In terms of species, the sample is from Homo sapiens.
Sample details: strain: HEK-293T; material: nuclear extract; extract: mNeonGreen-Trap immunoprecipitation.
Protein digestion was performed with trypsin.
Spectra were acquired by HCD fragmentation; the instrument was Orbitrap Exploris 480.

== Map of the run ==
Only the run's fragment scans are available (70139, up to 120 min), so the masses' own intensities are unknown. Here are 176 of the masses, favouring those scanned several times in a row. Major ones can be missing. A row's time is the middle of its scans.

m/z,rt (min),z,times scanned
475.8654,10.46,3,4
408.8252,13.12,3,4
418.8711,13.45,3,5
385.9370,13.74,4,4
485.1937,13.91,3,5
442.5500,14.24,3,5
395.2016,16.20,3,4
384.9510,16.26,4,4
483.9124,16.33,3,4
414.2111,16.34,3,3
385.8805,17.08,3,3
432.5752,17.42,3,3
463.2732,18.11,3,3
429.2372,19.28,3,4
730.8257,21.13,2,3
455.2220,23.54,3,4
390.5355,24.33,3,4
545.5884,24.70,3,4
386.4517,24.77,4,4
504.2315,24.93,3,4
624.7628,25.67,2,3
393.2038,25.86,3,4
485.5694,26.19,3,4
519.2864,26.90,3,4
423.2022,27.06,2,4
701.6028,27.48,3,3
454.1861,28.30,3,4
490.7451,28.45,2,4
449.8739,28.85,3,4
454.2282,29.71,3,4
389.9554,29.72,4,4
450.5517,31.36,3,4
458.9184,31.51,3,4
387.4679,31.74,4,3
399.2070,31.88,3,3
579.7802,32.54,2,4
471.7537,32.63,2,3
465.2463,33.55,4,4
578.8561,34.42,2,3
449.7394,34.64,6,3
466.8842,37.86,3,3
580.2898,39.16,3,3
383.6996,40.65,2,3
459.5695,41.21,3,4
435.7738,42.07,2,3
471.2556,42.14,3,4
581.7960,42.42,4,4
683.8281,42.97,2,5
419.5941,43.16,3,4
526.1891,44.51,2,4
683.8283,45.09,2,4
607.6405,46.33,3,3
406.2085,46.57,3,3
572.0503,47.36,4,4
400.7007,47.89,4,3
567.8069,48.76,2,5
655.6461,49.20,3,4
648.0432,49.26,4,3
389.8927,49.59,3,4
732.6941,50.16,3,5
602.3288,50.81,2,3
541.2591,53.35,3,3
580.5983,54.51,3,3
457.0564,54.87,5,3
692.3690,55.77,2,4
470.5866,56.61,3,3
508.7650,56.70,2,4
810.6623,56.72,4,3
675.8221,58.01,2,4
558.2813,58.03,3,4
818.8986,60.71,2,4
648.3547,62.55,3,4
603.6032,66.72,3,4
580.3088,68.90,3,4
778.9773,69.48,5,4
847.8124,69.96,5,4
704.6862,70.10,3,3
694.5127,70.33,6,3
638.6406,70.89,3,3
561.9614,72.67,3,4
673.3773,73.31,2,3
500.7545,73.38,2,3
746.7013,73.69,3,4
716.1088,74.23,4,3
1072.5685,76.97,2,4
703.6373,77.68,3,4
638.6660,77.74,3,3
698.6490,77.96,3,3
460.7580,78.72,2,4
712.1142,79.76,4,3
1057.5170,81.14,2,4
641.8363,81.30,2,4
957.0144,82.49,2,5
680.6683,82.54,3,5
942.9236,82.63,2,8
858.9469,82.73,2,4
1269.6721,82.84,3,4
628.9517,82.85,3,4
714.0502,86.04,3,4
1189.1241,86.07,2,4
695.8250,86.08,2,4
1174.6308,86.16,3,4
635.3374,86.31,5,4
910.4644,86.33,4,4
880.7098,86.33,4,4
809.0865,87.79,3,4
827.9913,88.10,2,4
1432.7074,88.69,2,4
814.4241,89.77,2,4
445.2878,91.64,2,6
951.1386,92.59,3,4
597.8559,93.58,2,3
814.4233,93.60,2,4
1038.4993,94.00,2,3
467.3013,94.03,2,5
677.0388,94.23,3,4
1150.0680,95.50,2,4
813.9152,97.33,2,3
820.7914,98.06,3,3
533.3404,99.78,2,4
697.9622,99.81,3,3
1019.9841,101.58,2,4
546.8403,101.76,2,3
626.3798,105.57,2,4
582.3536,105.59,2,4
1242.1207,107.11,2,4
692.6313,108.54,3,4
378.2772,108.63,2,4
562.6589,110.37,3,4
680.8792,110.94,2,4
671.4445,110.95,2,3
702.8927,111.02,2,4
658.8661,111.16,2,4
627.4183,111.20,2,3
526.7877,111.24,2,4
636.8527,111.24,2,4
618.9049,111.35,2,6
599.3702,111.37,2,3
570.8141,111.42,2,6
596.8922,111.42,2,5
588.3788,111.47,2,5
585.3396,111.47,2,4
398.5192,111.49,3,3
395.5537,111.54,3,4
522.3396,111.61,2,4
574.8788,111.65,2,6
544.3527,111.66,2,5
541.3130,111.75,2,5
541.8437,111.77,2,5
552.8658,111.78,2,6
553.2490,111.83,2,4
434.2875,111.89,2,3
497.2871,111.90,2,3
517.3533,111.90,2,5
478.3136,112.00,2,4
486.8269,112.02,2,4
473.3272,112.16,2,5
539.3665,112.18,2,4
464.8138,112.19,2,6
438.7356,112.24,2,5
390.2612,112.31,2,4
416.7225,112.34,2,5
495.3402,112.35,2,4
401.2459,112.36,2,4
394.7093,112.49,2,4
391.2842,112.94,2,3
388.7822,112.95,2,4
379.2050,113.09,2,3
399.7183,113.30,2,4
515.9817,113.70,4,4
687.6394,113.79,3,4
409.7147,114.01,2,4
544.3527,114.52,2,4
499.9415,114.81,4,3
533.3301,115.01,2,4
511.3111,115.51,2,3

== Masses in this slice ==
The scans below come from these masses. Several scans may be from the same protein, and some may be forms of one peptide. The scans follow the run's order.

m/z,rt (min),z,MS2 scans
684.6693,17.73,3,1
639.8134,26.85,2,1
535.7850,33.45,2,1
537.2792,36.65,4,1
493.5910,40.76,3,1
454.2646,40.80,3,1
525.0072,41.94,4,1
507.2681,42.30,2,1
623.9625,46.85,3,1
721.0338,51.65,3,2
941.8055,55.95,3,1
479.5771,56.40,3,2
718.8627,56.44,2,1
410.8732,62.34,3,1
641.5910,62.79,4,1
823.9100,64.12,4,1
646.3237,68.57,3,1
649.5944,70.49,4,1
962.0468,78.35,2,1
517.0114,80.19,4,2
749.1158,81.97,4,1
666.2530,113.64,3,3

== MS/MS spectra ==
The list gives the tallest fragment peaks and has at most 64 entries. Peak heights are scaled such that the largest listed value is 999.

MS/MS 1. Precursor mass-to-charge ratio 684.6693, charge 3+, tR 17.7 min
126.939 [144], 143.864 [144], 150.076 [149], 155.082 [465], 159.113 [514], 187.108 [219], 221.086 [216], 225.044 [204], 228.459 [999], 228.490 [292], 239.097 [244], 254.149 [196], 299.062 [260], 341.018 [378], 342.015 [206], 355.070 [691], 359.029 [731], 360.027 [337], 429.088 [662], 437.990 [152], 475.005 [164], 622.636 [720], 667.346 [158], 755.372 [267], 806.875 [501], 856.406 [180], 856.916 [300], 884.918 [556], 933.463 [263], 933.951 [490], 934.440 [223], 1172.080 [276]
Fragment ions: 159.113: a2, 187.108: b2, 254.149: internal-VPG, 622.636: y18³⁺, 755.372: y14²⁺, 806.875: y15²⁺, 856.406: y16²⁺, 856.916: y16²⁺ 13C, 884.918: y17²⁺, 933.463: y18²⁺
Putative IDs:
- SVPGVCGASQTHQKPQNGEK	0.90

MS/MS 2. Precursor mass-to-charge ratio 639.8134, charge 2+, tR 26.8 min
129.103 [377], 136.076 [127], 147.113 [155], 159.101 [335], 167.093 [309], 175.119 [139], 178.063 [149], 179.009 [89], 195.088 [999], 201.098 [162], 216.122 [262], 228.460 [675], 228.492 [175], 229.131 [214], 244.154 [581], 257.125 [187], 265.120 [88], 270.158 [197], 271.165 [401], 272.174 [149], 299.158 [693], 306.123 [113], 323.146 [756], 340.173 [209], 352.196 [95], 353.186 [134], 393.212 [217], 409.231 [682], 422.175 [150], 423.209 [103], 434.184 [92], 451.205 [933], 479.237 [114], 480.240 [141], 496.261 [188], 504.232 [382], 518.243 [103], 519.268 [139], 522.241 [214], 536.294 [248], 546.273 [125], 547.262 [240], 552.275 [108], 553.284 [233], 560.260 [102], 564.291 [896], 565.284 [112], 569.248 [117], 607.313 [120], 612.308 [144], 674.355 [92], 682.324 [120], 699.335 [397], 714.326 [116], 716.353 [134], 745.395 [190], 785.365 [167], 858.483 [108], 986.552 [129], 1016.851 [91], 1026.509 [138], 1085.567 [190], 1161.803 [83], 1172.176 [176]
Fragment ions: no assignments
Putative IDs: no reliable match

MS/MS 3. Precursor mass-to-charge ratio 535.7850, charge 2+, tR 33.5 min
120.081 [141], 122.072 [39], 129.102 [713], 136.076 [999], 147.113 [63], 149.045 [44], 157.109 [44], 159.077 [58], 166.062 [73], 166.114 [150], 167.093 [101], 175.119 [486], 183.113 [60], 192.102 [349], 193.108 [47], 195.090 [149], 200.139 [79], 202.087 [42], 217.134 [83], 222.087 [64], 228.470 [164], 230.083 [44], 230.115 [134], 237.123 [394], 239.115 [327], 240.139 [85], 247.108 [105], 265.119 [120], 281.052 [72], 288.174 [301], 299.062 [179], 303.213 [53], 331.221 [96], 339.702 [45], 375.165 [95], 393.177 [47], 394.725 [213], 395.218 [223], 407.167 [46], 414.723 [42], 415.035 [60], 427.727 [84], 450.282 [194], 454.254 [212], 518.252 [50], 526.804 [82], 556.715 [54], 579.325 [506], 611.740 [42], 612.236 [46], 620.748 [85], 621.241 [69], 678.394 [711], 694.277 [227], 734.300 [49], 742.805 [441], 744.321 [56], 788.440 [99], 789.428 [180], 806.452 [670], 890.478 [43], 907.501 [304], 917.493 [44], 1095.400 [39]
Fragment ions: 120.081: F immonium, 136.076: Y immonium, 157.109: y1-H2O, 175.119: y1, 230.115: internal-TQ, 237.123: a2, 247.108: b2-H2O, 265.119: b2, 303.213: y2, 339.702: y5²⁺, 375.165: b3-H2O, 393.177: b3, 394.725: y6-H2O²⁺, 395.218: y6-NH3²⁺, 450.282: y3, 454.254: y7²⁺, 579.325: y4, 678.394: y5, 788.440: y6-H2O, 789.428: y6-NH3, 806.452: y6, 890.478: y7-NH3, 907.501: y7
Putative IDs:
- YTQVEFKR	0.99

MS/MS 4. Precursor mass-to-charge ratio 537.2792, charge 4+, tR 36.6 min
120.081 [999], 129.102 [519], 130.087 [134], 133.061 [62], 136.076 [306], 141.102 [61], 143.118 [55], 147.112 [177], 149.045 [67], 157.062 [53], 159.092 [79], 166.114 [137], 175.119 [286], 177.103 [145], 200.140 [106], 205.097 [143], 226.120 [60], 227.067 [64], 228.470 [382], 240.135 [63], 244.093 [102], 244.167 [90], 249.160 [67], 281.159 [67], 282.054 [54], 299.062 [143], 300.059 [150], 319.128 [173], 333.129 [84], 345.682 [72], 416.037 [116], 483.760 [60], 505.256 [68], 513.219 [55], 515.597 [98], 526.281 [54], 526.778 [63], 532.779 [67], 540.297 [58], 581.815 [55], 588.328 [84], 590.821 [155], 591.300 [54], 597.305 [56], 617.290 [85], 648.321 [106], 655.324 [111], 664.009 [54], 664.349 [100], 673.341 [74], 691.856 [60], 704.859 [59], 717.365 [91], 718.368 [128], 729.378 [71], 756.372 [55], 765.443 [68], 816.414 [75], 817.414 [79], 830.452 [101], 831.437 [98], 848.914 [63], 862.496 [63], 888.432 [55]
Fragment ions: 120.081: F immonium, 166.114: y2²⁺, 175.119: y1, 281.159: y4²⁺, 345.682: y5²⁺, 483.760: b8²⁺, 532.779: precursor-H2O⁴⁺, 540.297: b9²⁺, 581.815: b10-H2O²⁺, 590.821: b10²⁺, 655.324: y10²⁺, 704.859: y11²⁺, 817.414: y13²⁺
Putative IDs:
- ARERPQVELTFEETERR	0.99

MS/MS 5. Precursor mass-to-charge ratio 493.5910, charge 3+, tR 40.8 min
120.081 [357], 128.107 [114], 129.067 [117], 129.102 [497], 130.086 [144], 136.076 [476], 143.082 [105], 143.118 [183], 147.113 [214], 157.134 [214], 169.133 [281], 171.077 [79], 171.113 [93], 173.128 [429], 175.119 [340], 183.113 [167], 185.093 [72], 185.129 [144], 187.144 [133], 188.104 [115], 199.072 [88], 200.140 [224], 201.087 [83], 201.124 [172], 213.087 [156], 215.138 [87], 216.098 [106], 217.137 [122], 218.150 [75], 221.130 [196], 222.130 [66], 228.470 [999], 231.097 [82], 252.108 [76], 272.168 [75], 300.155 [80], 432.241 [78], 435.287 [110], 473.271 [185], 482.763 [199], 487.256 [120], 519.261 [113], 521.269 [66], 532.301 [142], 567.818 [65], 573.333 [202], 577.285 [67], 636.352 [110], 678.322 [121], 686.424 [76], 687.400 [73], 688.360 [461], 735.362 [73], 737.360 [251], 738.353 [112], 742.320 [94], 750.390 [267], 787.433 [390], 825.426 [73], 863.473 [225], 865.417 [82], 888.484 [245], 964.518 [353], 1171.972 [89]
Fragment ions: 120.081: F immonium, 129.102: y1-H2O, 130.086: y1-NH3, 147.113: y1, 188.104: a2, 199.072: b2-NH3, 216.098: b2, 300.155: internal-EAV, 432.241: y7²⁺, 482.763: y8²⁺, 532.301: y9²⁺, 567.818: y10²⁺, 636.352: y5, 750.390: y6, 863.473: y7, 964.518: y8
Putative IDs:
- NTEAVTLNFRGEK	0.99

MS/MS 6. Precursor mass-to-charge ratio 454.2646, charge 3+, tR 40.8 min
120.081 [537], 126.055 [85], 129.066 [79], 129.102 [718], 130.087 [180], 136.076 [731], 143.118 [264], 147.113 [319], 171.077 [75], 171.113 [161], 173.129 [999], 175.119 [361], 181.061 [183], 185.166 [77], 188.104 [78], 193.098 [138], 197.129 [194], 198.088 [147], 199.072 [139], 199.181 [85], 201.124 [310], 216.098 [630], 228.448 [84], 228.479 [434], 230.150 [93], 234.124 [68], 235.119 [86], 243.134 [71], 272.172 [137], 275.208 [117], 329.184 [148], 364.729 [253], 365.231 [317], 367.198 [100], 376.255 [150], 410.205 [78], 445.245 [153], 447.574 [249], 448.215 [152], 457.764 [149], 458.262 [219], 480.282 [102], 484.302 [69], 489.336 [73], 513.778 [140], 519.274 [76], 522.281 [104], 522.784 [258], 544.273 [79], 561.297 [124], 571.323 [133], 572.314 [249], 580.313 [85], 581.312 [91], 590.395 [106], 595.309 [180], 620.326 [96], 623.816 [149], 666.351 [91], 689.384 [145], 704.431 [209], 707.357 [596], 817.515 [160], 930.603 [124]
Fragment ions: 129.102: y1-H2O, 130.087: y1-NH3, 147.113: y1, 188.104: a2, 198.088: b2-H2O, 199.072: b2-NH3, 216.098: b2, 275.208: y2, 376.255: y3, 489.336: y4, 544.273: b5, 704.431: y6, 817.515: y7, 930.603: y8
Putative IDs:
- SQSQLLNTLTKK	0.99

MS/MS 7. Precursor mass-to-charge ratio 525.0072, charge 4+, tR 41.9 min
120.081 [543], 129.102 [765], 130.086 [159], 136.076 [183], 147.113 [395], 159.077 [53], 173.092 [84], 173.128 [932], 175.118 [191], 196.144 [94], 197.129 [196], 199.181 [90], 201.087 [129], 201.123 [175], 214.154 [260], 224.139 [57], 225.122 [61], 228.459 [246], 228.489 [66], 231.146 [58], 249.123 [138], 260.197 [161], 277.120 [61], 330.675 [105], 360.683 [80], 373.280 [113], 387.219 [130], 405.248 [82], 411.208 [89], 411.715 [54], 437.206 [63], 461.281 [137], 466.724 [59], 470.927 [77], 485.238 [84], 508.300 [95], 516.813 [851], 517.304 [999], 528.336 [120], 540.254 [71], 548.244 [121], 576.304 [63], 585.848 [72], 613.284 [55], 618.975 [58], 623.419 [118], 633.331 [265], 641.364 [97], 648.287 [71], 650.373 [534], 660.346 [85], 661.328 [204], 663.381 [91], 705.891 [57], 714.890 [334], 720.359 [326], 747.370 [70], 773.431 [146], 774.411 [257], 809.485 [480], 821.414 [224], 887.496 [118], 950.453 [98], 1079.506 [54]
Fragment ions: 120.081: F immonium, 173.128: a2, 175.118: y1, 201.123: b2, 231.146: y4²⁺, 360.683: b6²⁺, 411.208: y8²⁺, 461.281: y4, 466.724: y9-H2O²⁺, 540.254: y10²⁺, 576.304: y5, 633.331: y6, 720.359: b6, 821.414: y8, 950.453: y9, 1079.506: y10
Putative IDs:
- SLDFKEQVAEETSGDSKAR	0.99

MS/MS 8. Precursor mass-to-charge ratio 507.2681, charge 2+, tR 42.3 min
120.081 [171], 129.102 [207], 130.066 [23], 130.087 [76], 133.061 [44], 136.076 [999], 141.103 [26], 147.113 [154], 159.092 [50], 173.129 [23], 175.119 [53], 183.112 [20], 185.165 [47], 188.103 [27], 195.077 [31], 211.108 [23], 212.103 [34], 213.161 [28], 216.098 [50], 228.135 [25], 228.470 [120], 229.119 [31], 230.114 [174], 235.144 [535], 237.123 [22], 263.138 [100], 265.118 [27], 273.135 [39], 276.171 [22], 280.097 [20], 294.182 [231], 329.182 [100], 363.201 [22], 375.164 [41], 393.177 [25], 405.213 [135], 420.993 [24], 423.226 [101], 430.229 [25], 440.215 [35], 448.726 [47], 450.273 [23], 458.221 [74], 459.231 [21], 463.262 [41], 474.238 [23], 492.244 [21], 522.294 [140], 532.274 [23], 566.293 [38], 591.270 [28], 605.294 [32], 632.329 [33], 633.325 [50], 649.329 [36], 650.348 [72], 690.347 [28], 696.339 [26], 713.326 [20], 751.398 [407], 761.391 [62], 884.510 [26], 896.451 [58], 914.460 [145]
Fragment ions: 120.081: F immonium, 129.102: y1-H2O, 130.087: y1-NH3, 136.076: Y immonium, 147.113: y1, 211.108: internal-VE-H2O, 212.103: internal-TQ-H2O, 228.135: internal-QV, 229.119: internal-VE, 230.114: internal-TQ, 235.144: a2, 237.123: internal-YT-CO, 263.138: b2, 265.118: internal-YT, 276.171: y2-H2O, 294.182: y2, 329.182: internal-TQV, 375.164: internal-YTQ-H2O, 393.177: internal-YTQ, 405.213: y3-H2O, 423.226: y3, 448.726: y7-H2O²⁺, 458.221: internal-TQVE, 474.238: b4-H2O, 492.244: b4, 522.294: y4, 633.325: y5-NH3, 650.348: y5, 751.398: y6, 896.451: y7-H2O, 914.460: y7
Putative IDs:
- VYTQVEFK	0.99

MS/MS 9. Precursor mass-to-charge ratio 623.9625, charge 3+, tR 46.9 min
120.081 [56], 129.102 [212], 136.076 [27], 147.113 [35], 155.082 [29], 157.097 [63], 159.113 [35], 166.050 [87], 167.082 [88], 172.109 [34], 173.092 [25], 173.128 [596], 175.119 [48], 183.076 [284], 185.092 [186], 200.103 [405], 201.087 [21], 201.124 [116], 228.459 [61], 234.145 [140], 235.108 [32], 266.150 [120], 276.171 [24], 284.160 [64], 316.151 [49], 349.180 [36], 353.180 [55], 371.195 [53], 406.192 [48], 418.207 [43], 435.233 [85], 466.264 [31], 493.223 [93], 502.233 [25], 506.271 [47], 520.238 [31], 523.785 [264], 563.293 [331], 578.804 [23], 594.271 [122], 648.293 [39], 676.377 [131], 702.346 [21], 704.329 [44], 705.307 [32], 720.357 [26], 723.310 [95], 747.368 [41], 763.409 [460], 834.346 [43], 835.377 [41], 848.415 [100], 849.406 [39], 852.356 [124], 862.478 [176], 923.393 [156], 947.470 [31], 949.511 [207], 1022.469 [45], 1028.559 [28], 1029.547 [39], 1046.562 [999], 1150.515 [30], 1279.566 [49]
Against scan 7, this peptide measures about 227.13 Da lighter. The peaks in common include that scan's b2 and b6. Moved by the same mass: that scan's y4 to 234.145 (y2 here), y6 to 406.192 (y4 here), y8 to 594.271 (y6 here), y9 to 723.310 (y7 here), y10 to 852.356 (y8 here).
Fragment ions: 120.081: F immonium, 129.102: y1-H2O, 147.113: y1, 173.128: a2, 201.124: b2, 234.145: y2, 316.151: b3, 406.192: y4, 493.223: y5, 520.238: internal-DFKE, 594.271: y6, 702.346: b6-H2O, 704.329: y13²⁺, 705.307: y7-H2O, 720.357: b6, 723.310: y7, 834.346: y8-H2O, 835.377: y15²⁺, 848.415: b7, 852.356: y8, 923.393: y9, 947.470: b8, 1022.469: y10, 1150.515: y11, 1279.566: y12
Putative IDs:
- SLDFKEQVAEETSGDSK	0.99
Probable co-eluting peptide: AQPSVSLGAPYR, charge 2, m/z 623.33; its peaks: 175.119: y1, 200.103: b2, 435.233: y3, 506.271: y4, 563.293: y5, 676.377: y6, 763.409: y7, 862.478: y8, 949.511: y9, 1046.562: y10

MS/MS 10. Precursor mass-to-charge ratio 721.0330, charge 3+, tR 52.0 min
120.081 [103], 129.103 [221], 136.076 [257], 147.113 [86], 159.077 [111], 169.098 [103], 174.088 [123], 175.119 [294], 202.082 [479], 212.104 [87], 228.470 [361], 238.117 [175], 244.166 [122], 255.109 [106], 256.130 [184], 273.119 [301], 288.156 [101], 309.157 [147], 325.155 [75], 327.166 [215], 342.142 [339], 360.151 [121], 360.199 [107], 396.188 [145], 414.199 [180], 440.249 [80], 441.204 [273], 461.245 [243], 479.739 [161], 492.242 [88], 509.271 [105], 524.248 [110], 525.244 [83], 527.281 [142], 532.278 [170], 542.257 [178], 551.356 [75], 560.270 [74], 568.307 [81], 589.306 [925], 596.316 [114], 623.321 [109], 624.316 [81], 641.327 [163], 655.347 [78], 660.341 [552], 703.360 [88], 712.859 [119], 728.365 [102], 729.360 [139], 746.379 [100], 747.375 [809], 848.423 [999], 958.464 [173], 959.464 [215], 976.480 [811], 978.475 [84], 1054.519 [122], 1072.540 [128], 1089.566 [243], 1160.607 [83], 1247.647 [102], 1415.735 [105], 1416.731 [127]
Fragment ions: 159.077: internal-SA, 169.098: internal-PA, 174.088: a2, 175.119: y1, 202.082: b2, 238.117: internal-SPA-H2O, 255.109: b3-H2O, 256.130: internal-SPA, 273.119: b3, 288.156: internal-SVT, 327.166: internal-PASA, 342.142: b4-H2O, 360.151: b4, 360.199: y3, 440.249: internal-PASAI, 441.204: b5-H2O, 461.245: y4, 479.739: y10-H2O²⁺, 532.278: y5, 542.257: b6-H2O, 560.270: b6, 568.307: internal-PASAIQ, 589.306: y6, 624.316: y13²⁺, 641.327: b7-H2O, 660.341: y7, 728.365: b8-H2O, 729.360: y8-H2O, 746.379: b8, 747.375: y8, 848.423: y9, 958.464: y10-H2O, 959.464: y10-NH3, 976.480: y10, 1054.519: b12-H2O, 1072.540: b12, 1089.566: y11, 1160.607: y12, 1247.647: y13, 1415.735: y15, 1416.731: y15 13C
Putative IDs:
- NSASVTVSPASAIQTSAGATANR	0.99

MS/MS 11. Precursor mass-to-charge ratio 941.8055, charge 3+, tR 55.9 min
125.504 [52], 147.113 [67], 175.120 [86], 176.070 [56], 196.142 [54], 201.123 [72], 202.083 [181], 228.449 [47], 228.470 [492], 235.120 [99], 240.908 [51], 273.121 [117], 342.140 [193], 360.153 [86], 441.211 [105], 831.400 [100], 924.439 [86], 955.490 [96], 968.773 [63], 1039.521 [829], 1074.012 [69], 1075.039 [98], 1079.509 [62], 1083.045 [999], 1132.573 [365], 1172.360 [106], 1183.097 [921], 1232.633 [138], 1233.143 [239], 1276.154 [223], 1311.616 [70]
Compared with scan 10, this peptide measures about 662.32 Da heavier. Recurring here: scan 10's b2, b3, b4 and y1. Shifted by that mass, divided by the ion's charge: scan 10's y13²⁺ to 955.490 (y19²⁺ here).
Fragment ions: 175.120: y1, 201.123: internal-VT, 202.083: b2, 273.121: b3, 342.140: b4-H2O, 360.153: b4, 441.211: b5-H2O, 955.490: y19²⁺, 1039.521: y21²⁺, 1083.045: y22²⁺, 1132.573: y23²⁺, 1183.097: y24²⁺, 1232.633: y25²⁺, 1233.143: y25²⁺ 13C, 1276.154: y26²⁺
Putative IDs:
- NSASVTVSPASAIQTSAGATANRFQSGSR	0.90

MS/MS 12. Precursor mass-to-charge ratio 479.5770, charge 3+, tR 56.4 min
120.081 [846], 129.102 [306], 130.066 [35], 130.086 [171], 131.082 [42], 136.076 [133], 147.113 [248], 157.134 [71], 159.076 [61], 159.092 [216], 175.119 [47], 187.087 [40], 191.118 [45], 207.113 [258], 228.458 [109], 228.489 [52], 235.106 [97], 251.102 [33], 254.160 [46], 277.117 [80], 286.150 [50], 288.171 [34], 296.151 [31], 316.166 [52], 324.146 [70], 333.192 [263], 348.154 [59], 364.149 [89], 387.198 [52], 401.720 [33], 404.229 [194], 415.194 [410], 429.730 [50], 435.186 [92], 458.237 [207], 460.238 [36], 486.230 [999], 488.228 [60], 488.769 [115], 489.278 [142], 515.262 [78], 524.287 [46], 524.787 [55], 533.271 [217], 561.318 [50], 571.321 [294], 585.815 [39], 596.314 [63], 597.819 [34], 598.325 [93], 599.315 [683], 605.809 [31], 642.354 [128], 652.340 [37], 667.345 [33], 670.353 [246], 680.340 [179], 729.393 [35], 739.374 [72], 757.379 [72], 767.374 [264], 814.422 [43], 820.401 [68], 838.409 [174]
Fragment ions: 120.081: F immonium, 129.102: y1-H2O, 130.086: y1-NH3, 131.082: internal-AS-CO, 147.113: y1, 159.076: internal-AS, 159.092: W immonium, 235.106: b4-NH3²⁺, 277.117: internal-FE, 286.150: b2, 316.166: y2-NH3, 333.192: y2, 348.154: internal-FEA, 364.149: internal-SFE, 387.198: a3, 404.229: y3, 415.194: b3, 435.186: internal-ASFE, 458.237: a4, 486.230: b4, 515.262: y4-H2O, 533.271: y4, 571.321: a5, 599.315: b5, 642.354: a6, 652.340: b6-H2O, 670.353: b6, 680.340: y5, 729.393: a7, 739.374: b7-H2O, 757.379: b7, 767.374: y6, 820.401: y7-H2O, 838.409: y7
Putative IDs:
- REEALASFEAWK	0.99

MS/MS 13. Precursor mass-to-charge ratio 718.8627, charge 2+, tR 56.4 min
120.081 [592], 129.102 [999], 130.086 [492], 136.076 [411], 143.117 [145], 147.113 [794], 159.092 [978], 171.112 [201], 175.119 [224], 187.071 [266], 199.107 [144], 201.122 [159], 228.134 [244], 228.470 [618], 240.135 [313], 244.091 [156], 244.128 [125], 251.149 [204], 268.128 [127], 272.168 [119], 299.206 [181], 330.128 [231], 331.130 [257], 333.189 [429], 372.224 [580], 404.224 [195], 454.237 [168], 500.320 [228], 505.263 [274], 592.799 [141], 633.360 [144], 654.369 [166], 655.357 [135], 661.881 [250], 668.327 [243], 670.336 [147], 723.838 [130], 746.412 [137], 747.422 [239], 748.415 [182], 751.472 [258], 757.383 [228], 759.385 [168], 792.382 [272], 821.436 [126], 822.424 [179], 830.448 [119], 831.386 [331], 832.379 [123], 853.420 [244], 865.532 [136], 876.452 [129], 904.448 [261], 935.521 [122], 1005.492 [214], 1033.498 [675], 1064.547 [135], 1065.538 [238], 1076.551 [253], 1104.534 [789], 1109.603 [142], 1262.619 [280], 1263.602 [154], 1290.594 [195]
Same neutral mass as scan 12, in a different charge state and at about the same time. Shared peaks include scan 12's b7, y1, y2 and y3.
Fragment ions: 120.081: F immonium, 129.102: y1-H2O, 130.086: y1-NH3, 147.113: y1, 159.092: W immonium, 330.128: internal-EEA, 333.189: y2, 404.224: y3, 757.383: b7, 876.452: a8, 904.448: b8, 1005.492: y9-NH3, 1033.498: b9, 1104.534: b10, 1262.619: y11-H2O, 1263.602: y11-NH3, 1290.594: b11
Putative IDs:
- REEALASFEAWK	0.90

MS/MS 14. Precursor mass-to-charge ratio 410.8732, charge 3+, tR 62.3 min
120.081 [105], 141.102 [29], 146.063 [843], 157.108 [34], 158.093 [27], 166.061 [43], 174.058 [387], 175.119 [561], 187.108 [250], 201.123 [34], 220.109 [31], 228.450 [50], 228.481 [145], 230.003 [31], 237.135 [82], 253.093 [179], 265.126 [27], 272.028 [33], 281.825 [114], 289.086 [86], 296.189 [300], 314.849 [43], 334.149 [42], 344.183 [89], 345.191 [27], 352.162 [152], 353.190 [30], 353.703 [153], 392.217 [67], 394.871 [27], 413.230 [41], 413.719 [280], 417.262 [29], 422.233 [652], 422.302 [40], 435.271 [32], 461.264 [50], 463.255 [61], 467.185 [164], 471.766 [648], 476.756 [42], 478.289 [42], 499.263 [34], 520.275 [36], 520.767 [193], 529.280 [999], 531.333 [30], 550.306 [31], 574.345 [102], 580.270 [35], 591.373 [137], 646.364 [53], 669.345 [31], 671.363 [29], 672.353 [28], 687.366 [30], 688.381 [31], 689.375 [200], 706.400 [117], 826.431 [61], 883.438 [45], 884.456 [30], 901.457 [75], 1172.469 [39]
Fragment ions: 120.081: F immonium, 146.063: a1, 157.108: y1-H2O, 158.093: y1-NH3, 174.058: b1, 175.119: y1, 237.135: internal-VH, 253.093: internal-HD, 281.825: y6³⁺, 289.086: b2, 296.189: y4²⁺, 314.849: y7³⁺, 345.191: y5-NH3²⁺, 352.162: internal-DVH, 353.190: y8³⁺, 353.703: y5²⁺, 413.230: y6-H2O²⁺, 413.719: y6-NH3²⁺, 417.262: internal-LFR, 422.233: y6²⁺, 461.264: y3-NH3, 463.255: y7-NH3²⁺, 467.185: internal-DVHD, 471.766: y7²⁺, 478.289: y3, 520.275: y8-H2O²⁺, 520.767: y8-NH3²⁺, 529.280: y8²⁺, 574.345: y4-NH3, 591.373: y4, 689.375: y5-NH3, 706.400: y5, 826.431: y6-NH3
Putative IDs:
- [Acetyl]-MDVHDLFRR	0.99

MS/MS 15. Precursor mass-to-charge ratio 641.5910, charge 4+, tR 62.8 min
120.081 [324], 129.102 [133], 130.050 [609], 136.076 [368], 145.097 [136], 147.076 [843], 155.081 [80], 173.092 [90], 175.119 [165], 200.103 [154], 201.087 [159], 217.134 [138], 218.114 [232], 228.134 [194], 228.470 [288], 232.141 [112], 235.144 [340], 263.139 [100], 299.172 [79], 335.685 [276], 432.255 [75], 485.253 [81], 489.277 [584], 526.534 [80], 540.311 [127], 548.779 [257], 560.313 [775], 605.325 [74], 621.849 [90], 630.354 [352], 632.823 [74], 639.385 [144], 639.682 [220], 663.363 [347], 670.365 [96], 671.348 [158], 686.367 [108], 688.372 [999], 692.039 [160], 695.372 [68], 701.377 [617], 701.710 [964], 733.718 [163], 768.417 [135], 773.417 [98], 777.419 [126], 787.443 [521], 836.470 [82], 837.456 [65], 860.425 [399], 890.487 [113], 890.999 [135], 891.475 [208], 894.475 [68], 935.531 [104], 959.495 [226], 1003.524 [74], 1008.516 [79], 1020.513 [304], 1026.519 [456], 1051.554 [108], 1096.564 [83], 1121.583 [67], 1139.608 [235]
Fragment ions: 120.081: F immonium, 130.050: y1-NH3, 136.076: Y immonium, 147.076: y1, 200.103: y2-H2O, 201.087: y2-NH3, 218.114: y2, 548.779: b9²⁺, 605.325: b10²⁺, 639.682: b16³⁺, 663.363: b17³⁺, 701.377: b18³⁺, 701.710: b18³⁺ 13C, 733.718: b19³⁺, 860.425: b7, 890.487: b15²⁺, 959.495: b8, 1051.554: b18²⁺, 1096.564: b9
Putative IDs:
- TYRPLNDVHIKDITIHANPFAQ	0.99

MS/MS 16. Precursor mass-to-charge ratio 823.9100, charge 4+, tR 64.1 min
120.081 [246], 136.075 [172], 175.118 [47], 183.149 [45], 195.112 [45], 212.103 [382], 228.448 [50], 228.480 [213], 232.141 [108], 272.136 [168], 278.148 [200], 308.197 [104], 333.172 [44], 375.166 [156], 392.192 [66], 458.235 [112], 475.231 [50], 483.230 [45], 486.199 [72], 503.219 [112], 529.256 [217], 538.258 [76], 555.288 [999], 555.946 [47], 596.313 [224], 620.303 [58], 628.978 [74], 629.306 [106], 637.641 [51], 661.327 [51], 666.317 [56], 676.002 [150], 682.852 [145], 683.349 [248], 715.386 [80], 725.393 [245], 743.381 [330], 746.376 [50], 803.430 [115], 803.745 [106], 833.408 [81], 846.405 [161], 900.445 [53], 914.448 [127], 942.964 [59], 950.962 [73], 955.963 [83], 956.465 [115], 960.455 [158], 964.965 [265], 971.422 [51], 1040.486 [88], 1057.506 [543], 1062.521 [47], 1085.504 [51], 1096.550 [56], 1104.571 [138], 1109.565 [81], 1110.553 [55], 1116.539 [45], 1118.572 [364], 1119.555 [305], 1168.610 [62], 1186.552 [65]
Fragment ions: 120.081: F immonium, 136.075: Y immonium, 175.118: y1, 195.112: internal-PP, 212.103: internal-PN, 232.141: y2, 272.136: b2, 278.148: y5²⁺, 308.197: internal-PPI, 333.172: y6-H2O²⁺, 375.166: internal-PNY, 458.235: y4, 483.230: b4, 529.256: y9²⁺, 538.258: y5-NH3, 555.288: y5, 596.313: b5, 666.317: y6-NH3, 676.002: b17³⁺, 682.852: y12²⁺, 683.349: y6, 715.386: a6, 743.381: b6, 846.405: y7, 914.448: b15²⁺, 955.963: b16-H2O²⁺, 956.465: b16-NH3²⁺, 960.455: y8, 964.965: b16²⁺, 1040.486: y9-NH3, 1057.506: y9, 1109.565: b19-H2O²⁺, 1116.539: b9, 1118.572: b19²⁺
Putative IDs:
- RDPNLFPFEKEGPHYTPPIPNYQPPEGR	0.99

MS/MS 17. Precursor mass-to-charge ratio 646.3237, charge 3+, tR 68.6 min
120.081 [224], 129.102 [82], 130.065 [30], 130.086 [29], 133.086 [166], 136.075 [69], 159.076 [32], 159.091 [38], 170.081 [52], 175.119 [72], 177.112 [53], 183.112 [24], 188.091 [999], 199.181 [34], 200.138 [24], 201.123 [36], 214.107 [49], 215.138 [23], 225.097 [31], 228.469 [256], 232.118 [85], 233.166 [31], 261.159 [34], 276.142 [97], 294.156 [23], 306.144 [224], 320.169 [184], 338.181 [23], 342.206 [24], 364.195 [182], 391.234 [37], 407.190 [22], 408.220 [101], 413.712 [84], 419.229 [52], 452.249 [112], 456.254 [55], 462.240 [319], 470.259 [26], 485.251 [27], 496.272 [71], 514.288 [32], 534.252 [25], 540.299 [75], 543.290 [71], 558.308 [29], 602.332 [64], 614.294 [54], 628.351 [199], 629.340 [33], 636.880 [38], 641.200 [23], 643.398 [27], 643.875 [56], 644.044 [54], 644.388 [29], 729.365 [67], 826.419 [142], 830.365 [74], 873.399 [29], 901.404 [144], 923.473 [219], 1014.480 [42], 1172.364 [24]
Fragment ions: 120.081: F immonium, 159.091: W immonium, 175.119: y1, 225.097: b2, 413.712: y7²⁺, 456.254: y4, 462.240: y8²⁺, 485.251: b4, 543.290: y5, 614.294: b5, 729.365: y6, 826.419: y7, 830.365: b7, 901.404: b8, 923.473: y8, 1014.480: b9
Putative IDs:
- HSFLESEALPPWSPPSR	0.95

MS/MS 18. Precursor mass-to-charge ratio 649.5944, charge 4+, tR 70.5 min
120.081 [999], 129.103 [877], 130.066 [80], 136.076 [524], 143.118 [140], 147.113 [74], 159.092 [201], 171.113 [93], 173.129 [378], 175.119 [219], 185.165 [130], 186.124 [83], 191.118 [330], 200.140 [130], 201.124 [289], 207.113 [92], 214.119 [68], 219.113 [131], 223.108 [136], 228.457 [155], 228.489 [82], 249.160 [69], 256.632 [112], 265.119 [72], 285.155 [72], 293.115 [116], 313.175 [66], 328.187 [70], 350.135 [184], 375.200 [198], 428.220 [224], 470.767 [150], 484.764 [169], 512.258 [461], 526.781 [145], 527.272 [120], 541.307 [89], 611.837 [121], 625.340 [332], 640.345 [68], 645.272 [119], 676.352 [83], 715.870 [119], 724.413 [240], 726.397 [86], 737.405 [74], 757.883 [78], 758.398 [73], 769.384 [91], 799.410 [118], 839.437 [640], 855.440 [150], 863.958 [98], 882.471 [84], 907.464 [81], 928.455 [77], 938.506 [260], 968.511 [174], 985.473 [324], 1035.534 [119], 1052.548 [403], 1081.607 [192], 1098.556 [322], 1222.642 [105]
Fragment ions: 120.081: F immonium, 136.076: Y immonium, 143.118: internal-GI-CO, 171.113: internal-GI, 175.119: y1, 186.124: internal-NV-CO, 200.140: b2, 214.119: internal-NV, 256.632: y4²⁺, 265.119: internal-YE-CO, 285.155: internal-GIN, 293.115: internal-YE, 313.175: y5²⁺, 328.187: internal-DVI, 350.135: internal-YEG, 375.200: y3, 428.220: b7²⁺, 484.764: b8²⁺, 512.258: y4, 526.781: y9²⁺, 541.307: b9²⁺, 611.837: y11²⁺, 625.340: y5, 676.352: y12²⁺, 715.870: b12²⁺, 724.413: y6, 726.397: b6, 757.883: y13²⁺, 799.410: y20³⁺, 839.437: y7, 855.440: b7, 938.506: y8, 968.511: b8, 1035.534: y9-NH3, 1052.548: y9, 1081.607: b9, 1222.642: y11
Putative IDs:
- AKELFHELIYEGINVDVIHAER	0.99

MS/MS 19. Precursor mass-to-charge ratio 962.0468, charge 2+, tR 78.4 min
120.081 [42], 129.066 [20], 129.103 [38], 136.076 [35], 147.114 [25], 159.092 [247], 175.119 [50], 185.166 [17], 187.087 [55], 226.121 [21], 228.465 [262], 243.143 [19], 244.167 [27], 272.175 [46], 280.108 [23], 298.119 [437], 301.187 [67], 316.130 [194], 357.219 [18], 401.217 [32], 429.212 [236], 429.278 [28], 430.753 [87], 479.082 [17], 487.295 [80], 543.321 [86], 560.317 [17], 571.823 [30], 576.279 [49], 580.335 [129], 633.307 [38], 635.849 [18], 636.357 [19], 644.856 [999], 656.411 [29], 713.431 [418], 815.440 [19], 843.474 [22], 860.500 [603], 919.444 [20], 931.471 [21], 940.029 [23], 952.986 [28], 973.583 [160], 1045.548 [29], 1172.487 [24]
Fragment ions: no assignments
Putative IDs: no confident match

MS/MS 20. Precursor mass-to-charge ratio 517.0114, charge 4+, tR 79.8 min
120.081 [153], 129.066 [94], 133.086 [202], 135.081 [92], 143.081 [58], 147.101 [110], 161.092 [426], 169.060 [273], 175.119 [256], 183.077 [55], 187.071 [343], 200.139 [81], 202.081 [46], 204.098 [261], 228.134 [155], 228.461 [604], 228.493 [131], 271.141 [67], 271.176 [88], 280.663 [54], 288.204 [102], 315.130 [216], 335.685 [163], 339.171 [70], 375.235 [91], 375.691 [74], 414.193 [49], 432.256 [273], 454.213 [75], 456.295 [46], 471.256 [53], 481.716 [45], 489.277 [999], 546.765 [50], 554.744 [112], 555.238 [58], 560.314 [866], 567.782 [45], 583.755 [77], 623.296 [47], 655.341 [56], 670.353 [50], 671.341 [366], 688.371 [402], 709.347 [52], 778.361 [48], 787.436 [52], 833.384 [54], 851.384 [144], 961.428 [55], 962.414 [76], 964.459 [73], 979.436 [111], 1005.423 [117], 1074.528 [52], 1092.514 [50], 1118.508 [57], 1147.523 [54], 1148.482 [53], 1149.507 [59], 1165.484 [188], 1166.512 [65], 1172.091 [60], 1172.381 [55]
Fragment ions: 120.081: F immonium, 175.119: y1, 271.176: y2-NH3, 280.663: y5²⁺, 288.204: y2, 335.685: y7-H2O²⁺, 375.235: y3, 471.256: y10-H2O²⁺, 489.277: y4, 560.314: y5, 671.341: y7-NH3, 688.371: y7
Putative IDs:
- QQGFDRNM[Oxidation]LGTLAGANSLR	0.90

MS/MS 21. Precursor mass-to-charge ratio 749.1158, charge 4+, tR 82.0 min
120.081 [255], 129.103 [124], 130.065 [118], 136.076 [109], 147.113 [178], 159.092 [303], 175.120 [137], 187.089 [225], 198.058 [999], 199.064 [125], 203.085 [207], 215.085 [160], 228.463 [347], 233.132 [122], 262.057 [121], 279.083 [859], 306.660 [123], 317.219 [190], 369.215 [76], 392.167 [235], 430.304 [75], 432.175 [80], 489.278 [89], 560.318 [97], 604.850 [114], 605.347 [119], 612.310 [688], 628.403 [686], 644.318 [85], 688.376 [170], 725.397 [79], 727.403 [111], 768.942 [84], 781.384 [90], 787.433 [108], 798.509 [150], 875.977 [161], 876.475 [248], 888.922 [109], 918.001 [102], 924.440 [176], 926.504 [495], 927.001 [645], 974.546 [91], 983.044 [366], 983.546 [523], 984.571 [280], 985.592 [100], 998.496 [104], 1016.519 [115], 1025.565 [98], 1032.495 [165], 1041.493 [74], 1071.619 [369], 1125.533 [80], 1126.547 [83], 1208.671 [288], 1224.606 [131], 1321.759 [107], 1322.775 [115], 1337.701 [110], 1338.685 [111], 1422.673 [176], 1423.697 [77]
Fragment ions: no assignments
Putative IDs: no peptide assigned
Seems to contain ions of: M[Oxidation]MITSQDVLHSWAVPTLGLK, charge 3, m/z 748.39; its peaks: 147.113: y1, 279.083: b2, 317.219: y3, 392.167: b3, 430.304: y4, 628.403: y6, 798.509: y8, 1071.619: y10, 1208.671: y11, 1321.759: y12

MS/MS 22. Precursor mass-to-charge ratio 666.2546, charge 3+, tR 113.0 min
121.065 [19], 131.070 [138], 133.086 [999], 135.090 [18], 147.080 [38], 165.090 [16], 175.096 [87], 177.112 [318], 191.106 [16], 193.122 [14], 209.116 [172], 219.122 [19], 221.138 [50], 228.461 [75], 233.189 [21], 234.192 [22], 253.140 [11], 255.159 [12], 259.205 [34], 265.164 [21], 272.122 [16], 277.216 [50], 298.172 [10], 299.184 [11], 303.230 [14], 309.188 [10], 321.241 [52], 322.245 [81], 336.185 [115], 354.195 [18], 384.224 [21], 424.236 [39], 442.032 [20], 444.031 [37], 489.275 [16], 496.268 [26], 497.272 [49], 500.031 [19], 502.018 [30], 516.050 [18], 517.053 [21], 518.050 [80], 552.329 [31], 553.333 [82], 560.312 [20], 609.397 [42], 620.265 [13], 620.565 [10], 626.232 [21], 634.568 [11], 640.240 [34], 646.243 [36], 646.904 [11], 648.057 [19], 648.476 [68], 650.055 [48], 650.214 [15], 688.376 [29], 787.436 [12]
Fragment ions: no assignments
Putative IDs: no reliable match

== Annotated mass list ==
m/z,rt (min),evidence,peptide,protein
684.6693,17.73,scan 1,SVPGVCGASQTHQKPQNGEK,DDX52
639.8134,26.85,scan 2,unassigned,-
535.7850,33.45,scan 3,YTQVEFKR,MRPL40
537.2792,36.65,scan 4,ARERPQVELTFEETERR,MRPL40
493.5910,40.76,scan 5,NTEAVTLNFRGEK,CPSF3
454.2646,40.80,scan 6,SQSQLLNTLTKK,UTP25
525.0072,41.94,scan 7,SLDFKEQVAEETSGDSKAR,RFC1
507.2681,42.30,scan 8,VYTQVEFK,MRPL40
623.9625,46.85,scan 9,SLDFKEQVAEETSGDSK,RFC1
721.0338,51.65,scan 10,NSASVTVSPASAIQTSAGATANR,KCTD18
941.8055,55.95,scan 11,NSASVTVSPASAIQTSAGATANRFQSGSR,KCTD18
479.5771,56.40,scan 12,REEALASFEAWK,MAP9
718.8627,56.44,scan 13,REEALASFEAWK,MAP9
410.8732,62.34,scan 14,[Acetyl]-MDVHDLFRR,DDX52
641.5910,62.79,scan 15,TYRPLNDVHIKDITIHANPFAQ,PPIL3
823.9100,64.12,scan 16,RDPNLFPFEKEGPHYTPPIPNYQPPEGR,MRPL40
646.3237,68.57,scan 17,HSFLESEALPPWSPPSR,MAP9
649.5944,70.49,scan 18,AKELFHELIYEGINVDVIHAER,DDX52
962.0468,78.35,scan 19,unassigned,-
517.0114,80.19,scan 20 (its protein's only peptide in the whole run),QQGFDRNM[Oxidation]LGTLAGANSLR,PKP1 (rests on one peptide)
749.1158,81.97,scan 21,unassigned,-
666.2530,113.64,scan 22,unassigned,-

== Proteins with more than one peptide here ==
- Scans 1, 14 and 18: 3 peptides of Probable ATP-dependent RNA helicase DDX52 (DDX52, Q9Y2R4). These scans cover residues 1-9, 54-73 and 425-446 of its 599 residues.
- Scans 3, 4, 8 and 16: 4 peptides of Large ribosomal subunit protein mL40 (MRPL40, Q9NQ50). These scans cover residues 98-114, 164-191 and 198-206 of its 206 residues.
- Scans 7 and 9: 2 peptides of Replication factor C subunit 1 (RFC1, P35251). These scans cover residues 552-570 of its 1148 residues.
- Scans 10 and 11: 2 peptides of BTB/POZ domain-containing protein KCTD18 (KCTD18, Q6PI47). These scans cover residues 291-319 of its 426 residues.
- Scans 12, 13 and 17: 2 peptides of Microtubule-associated protein 9 (MAP9, Q49MG5). These scans cover residues 466-477 and 624-640 of its 647 residues.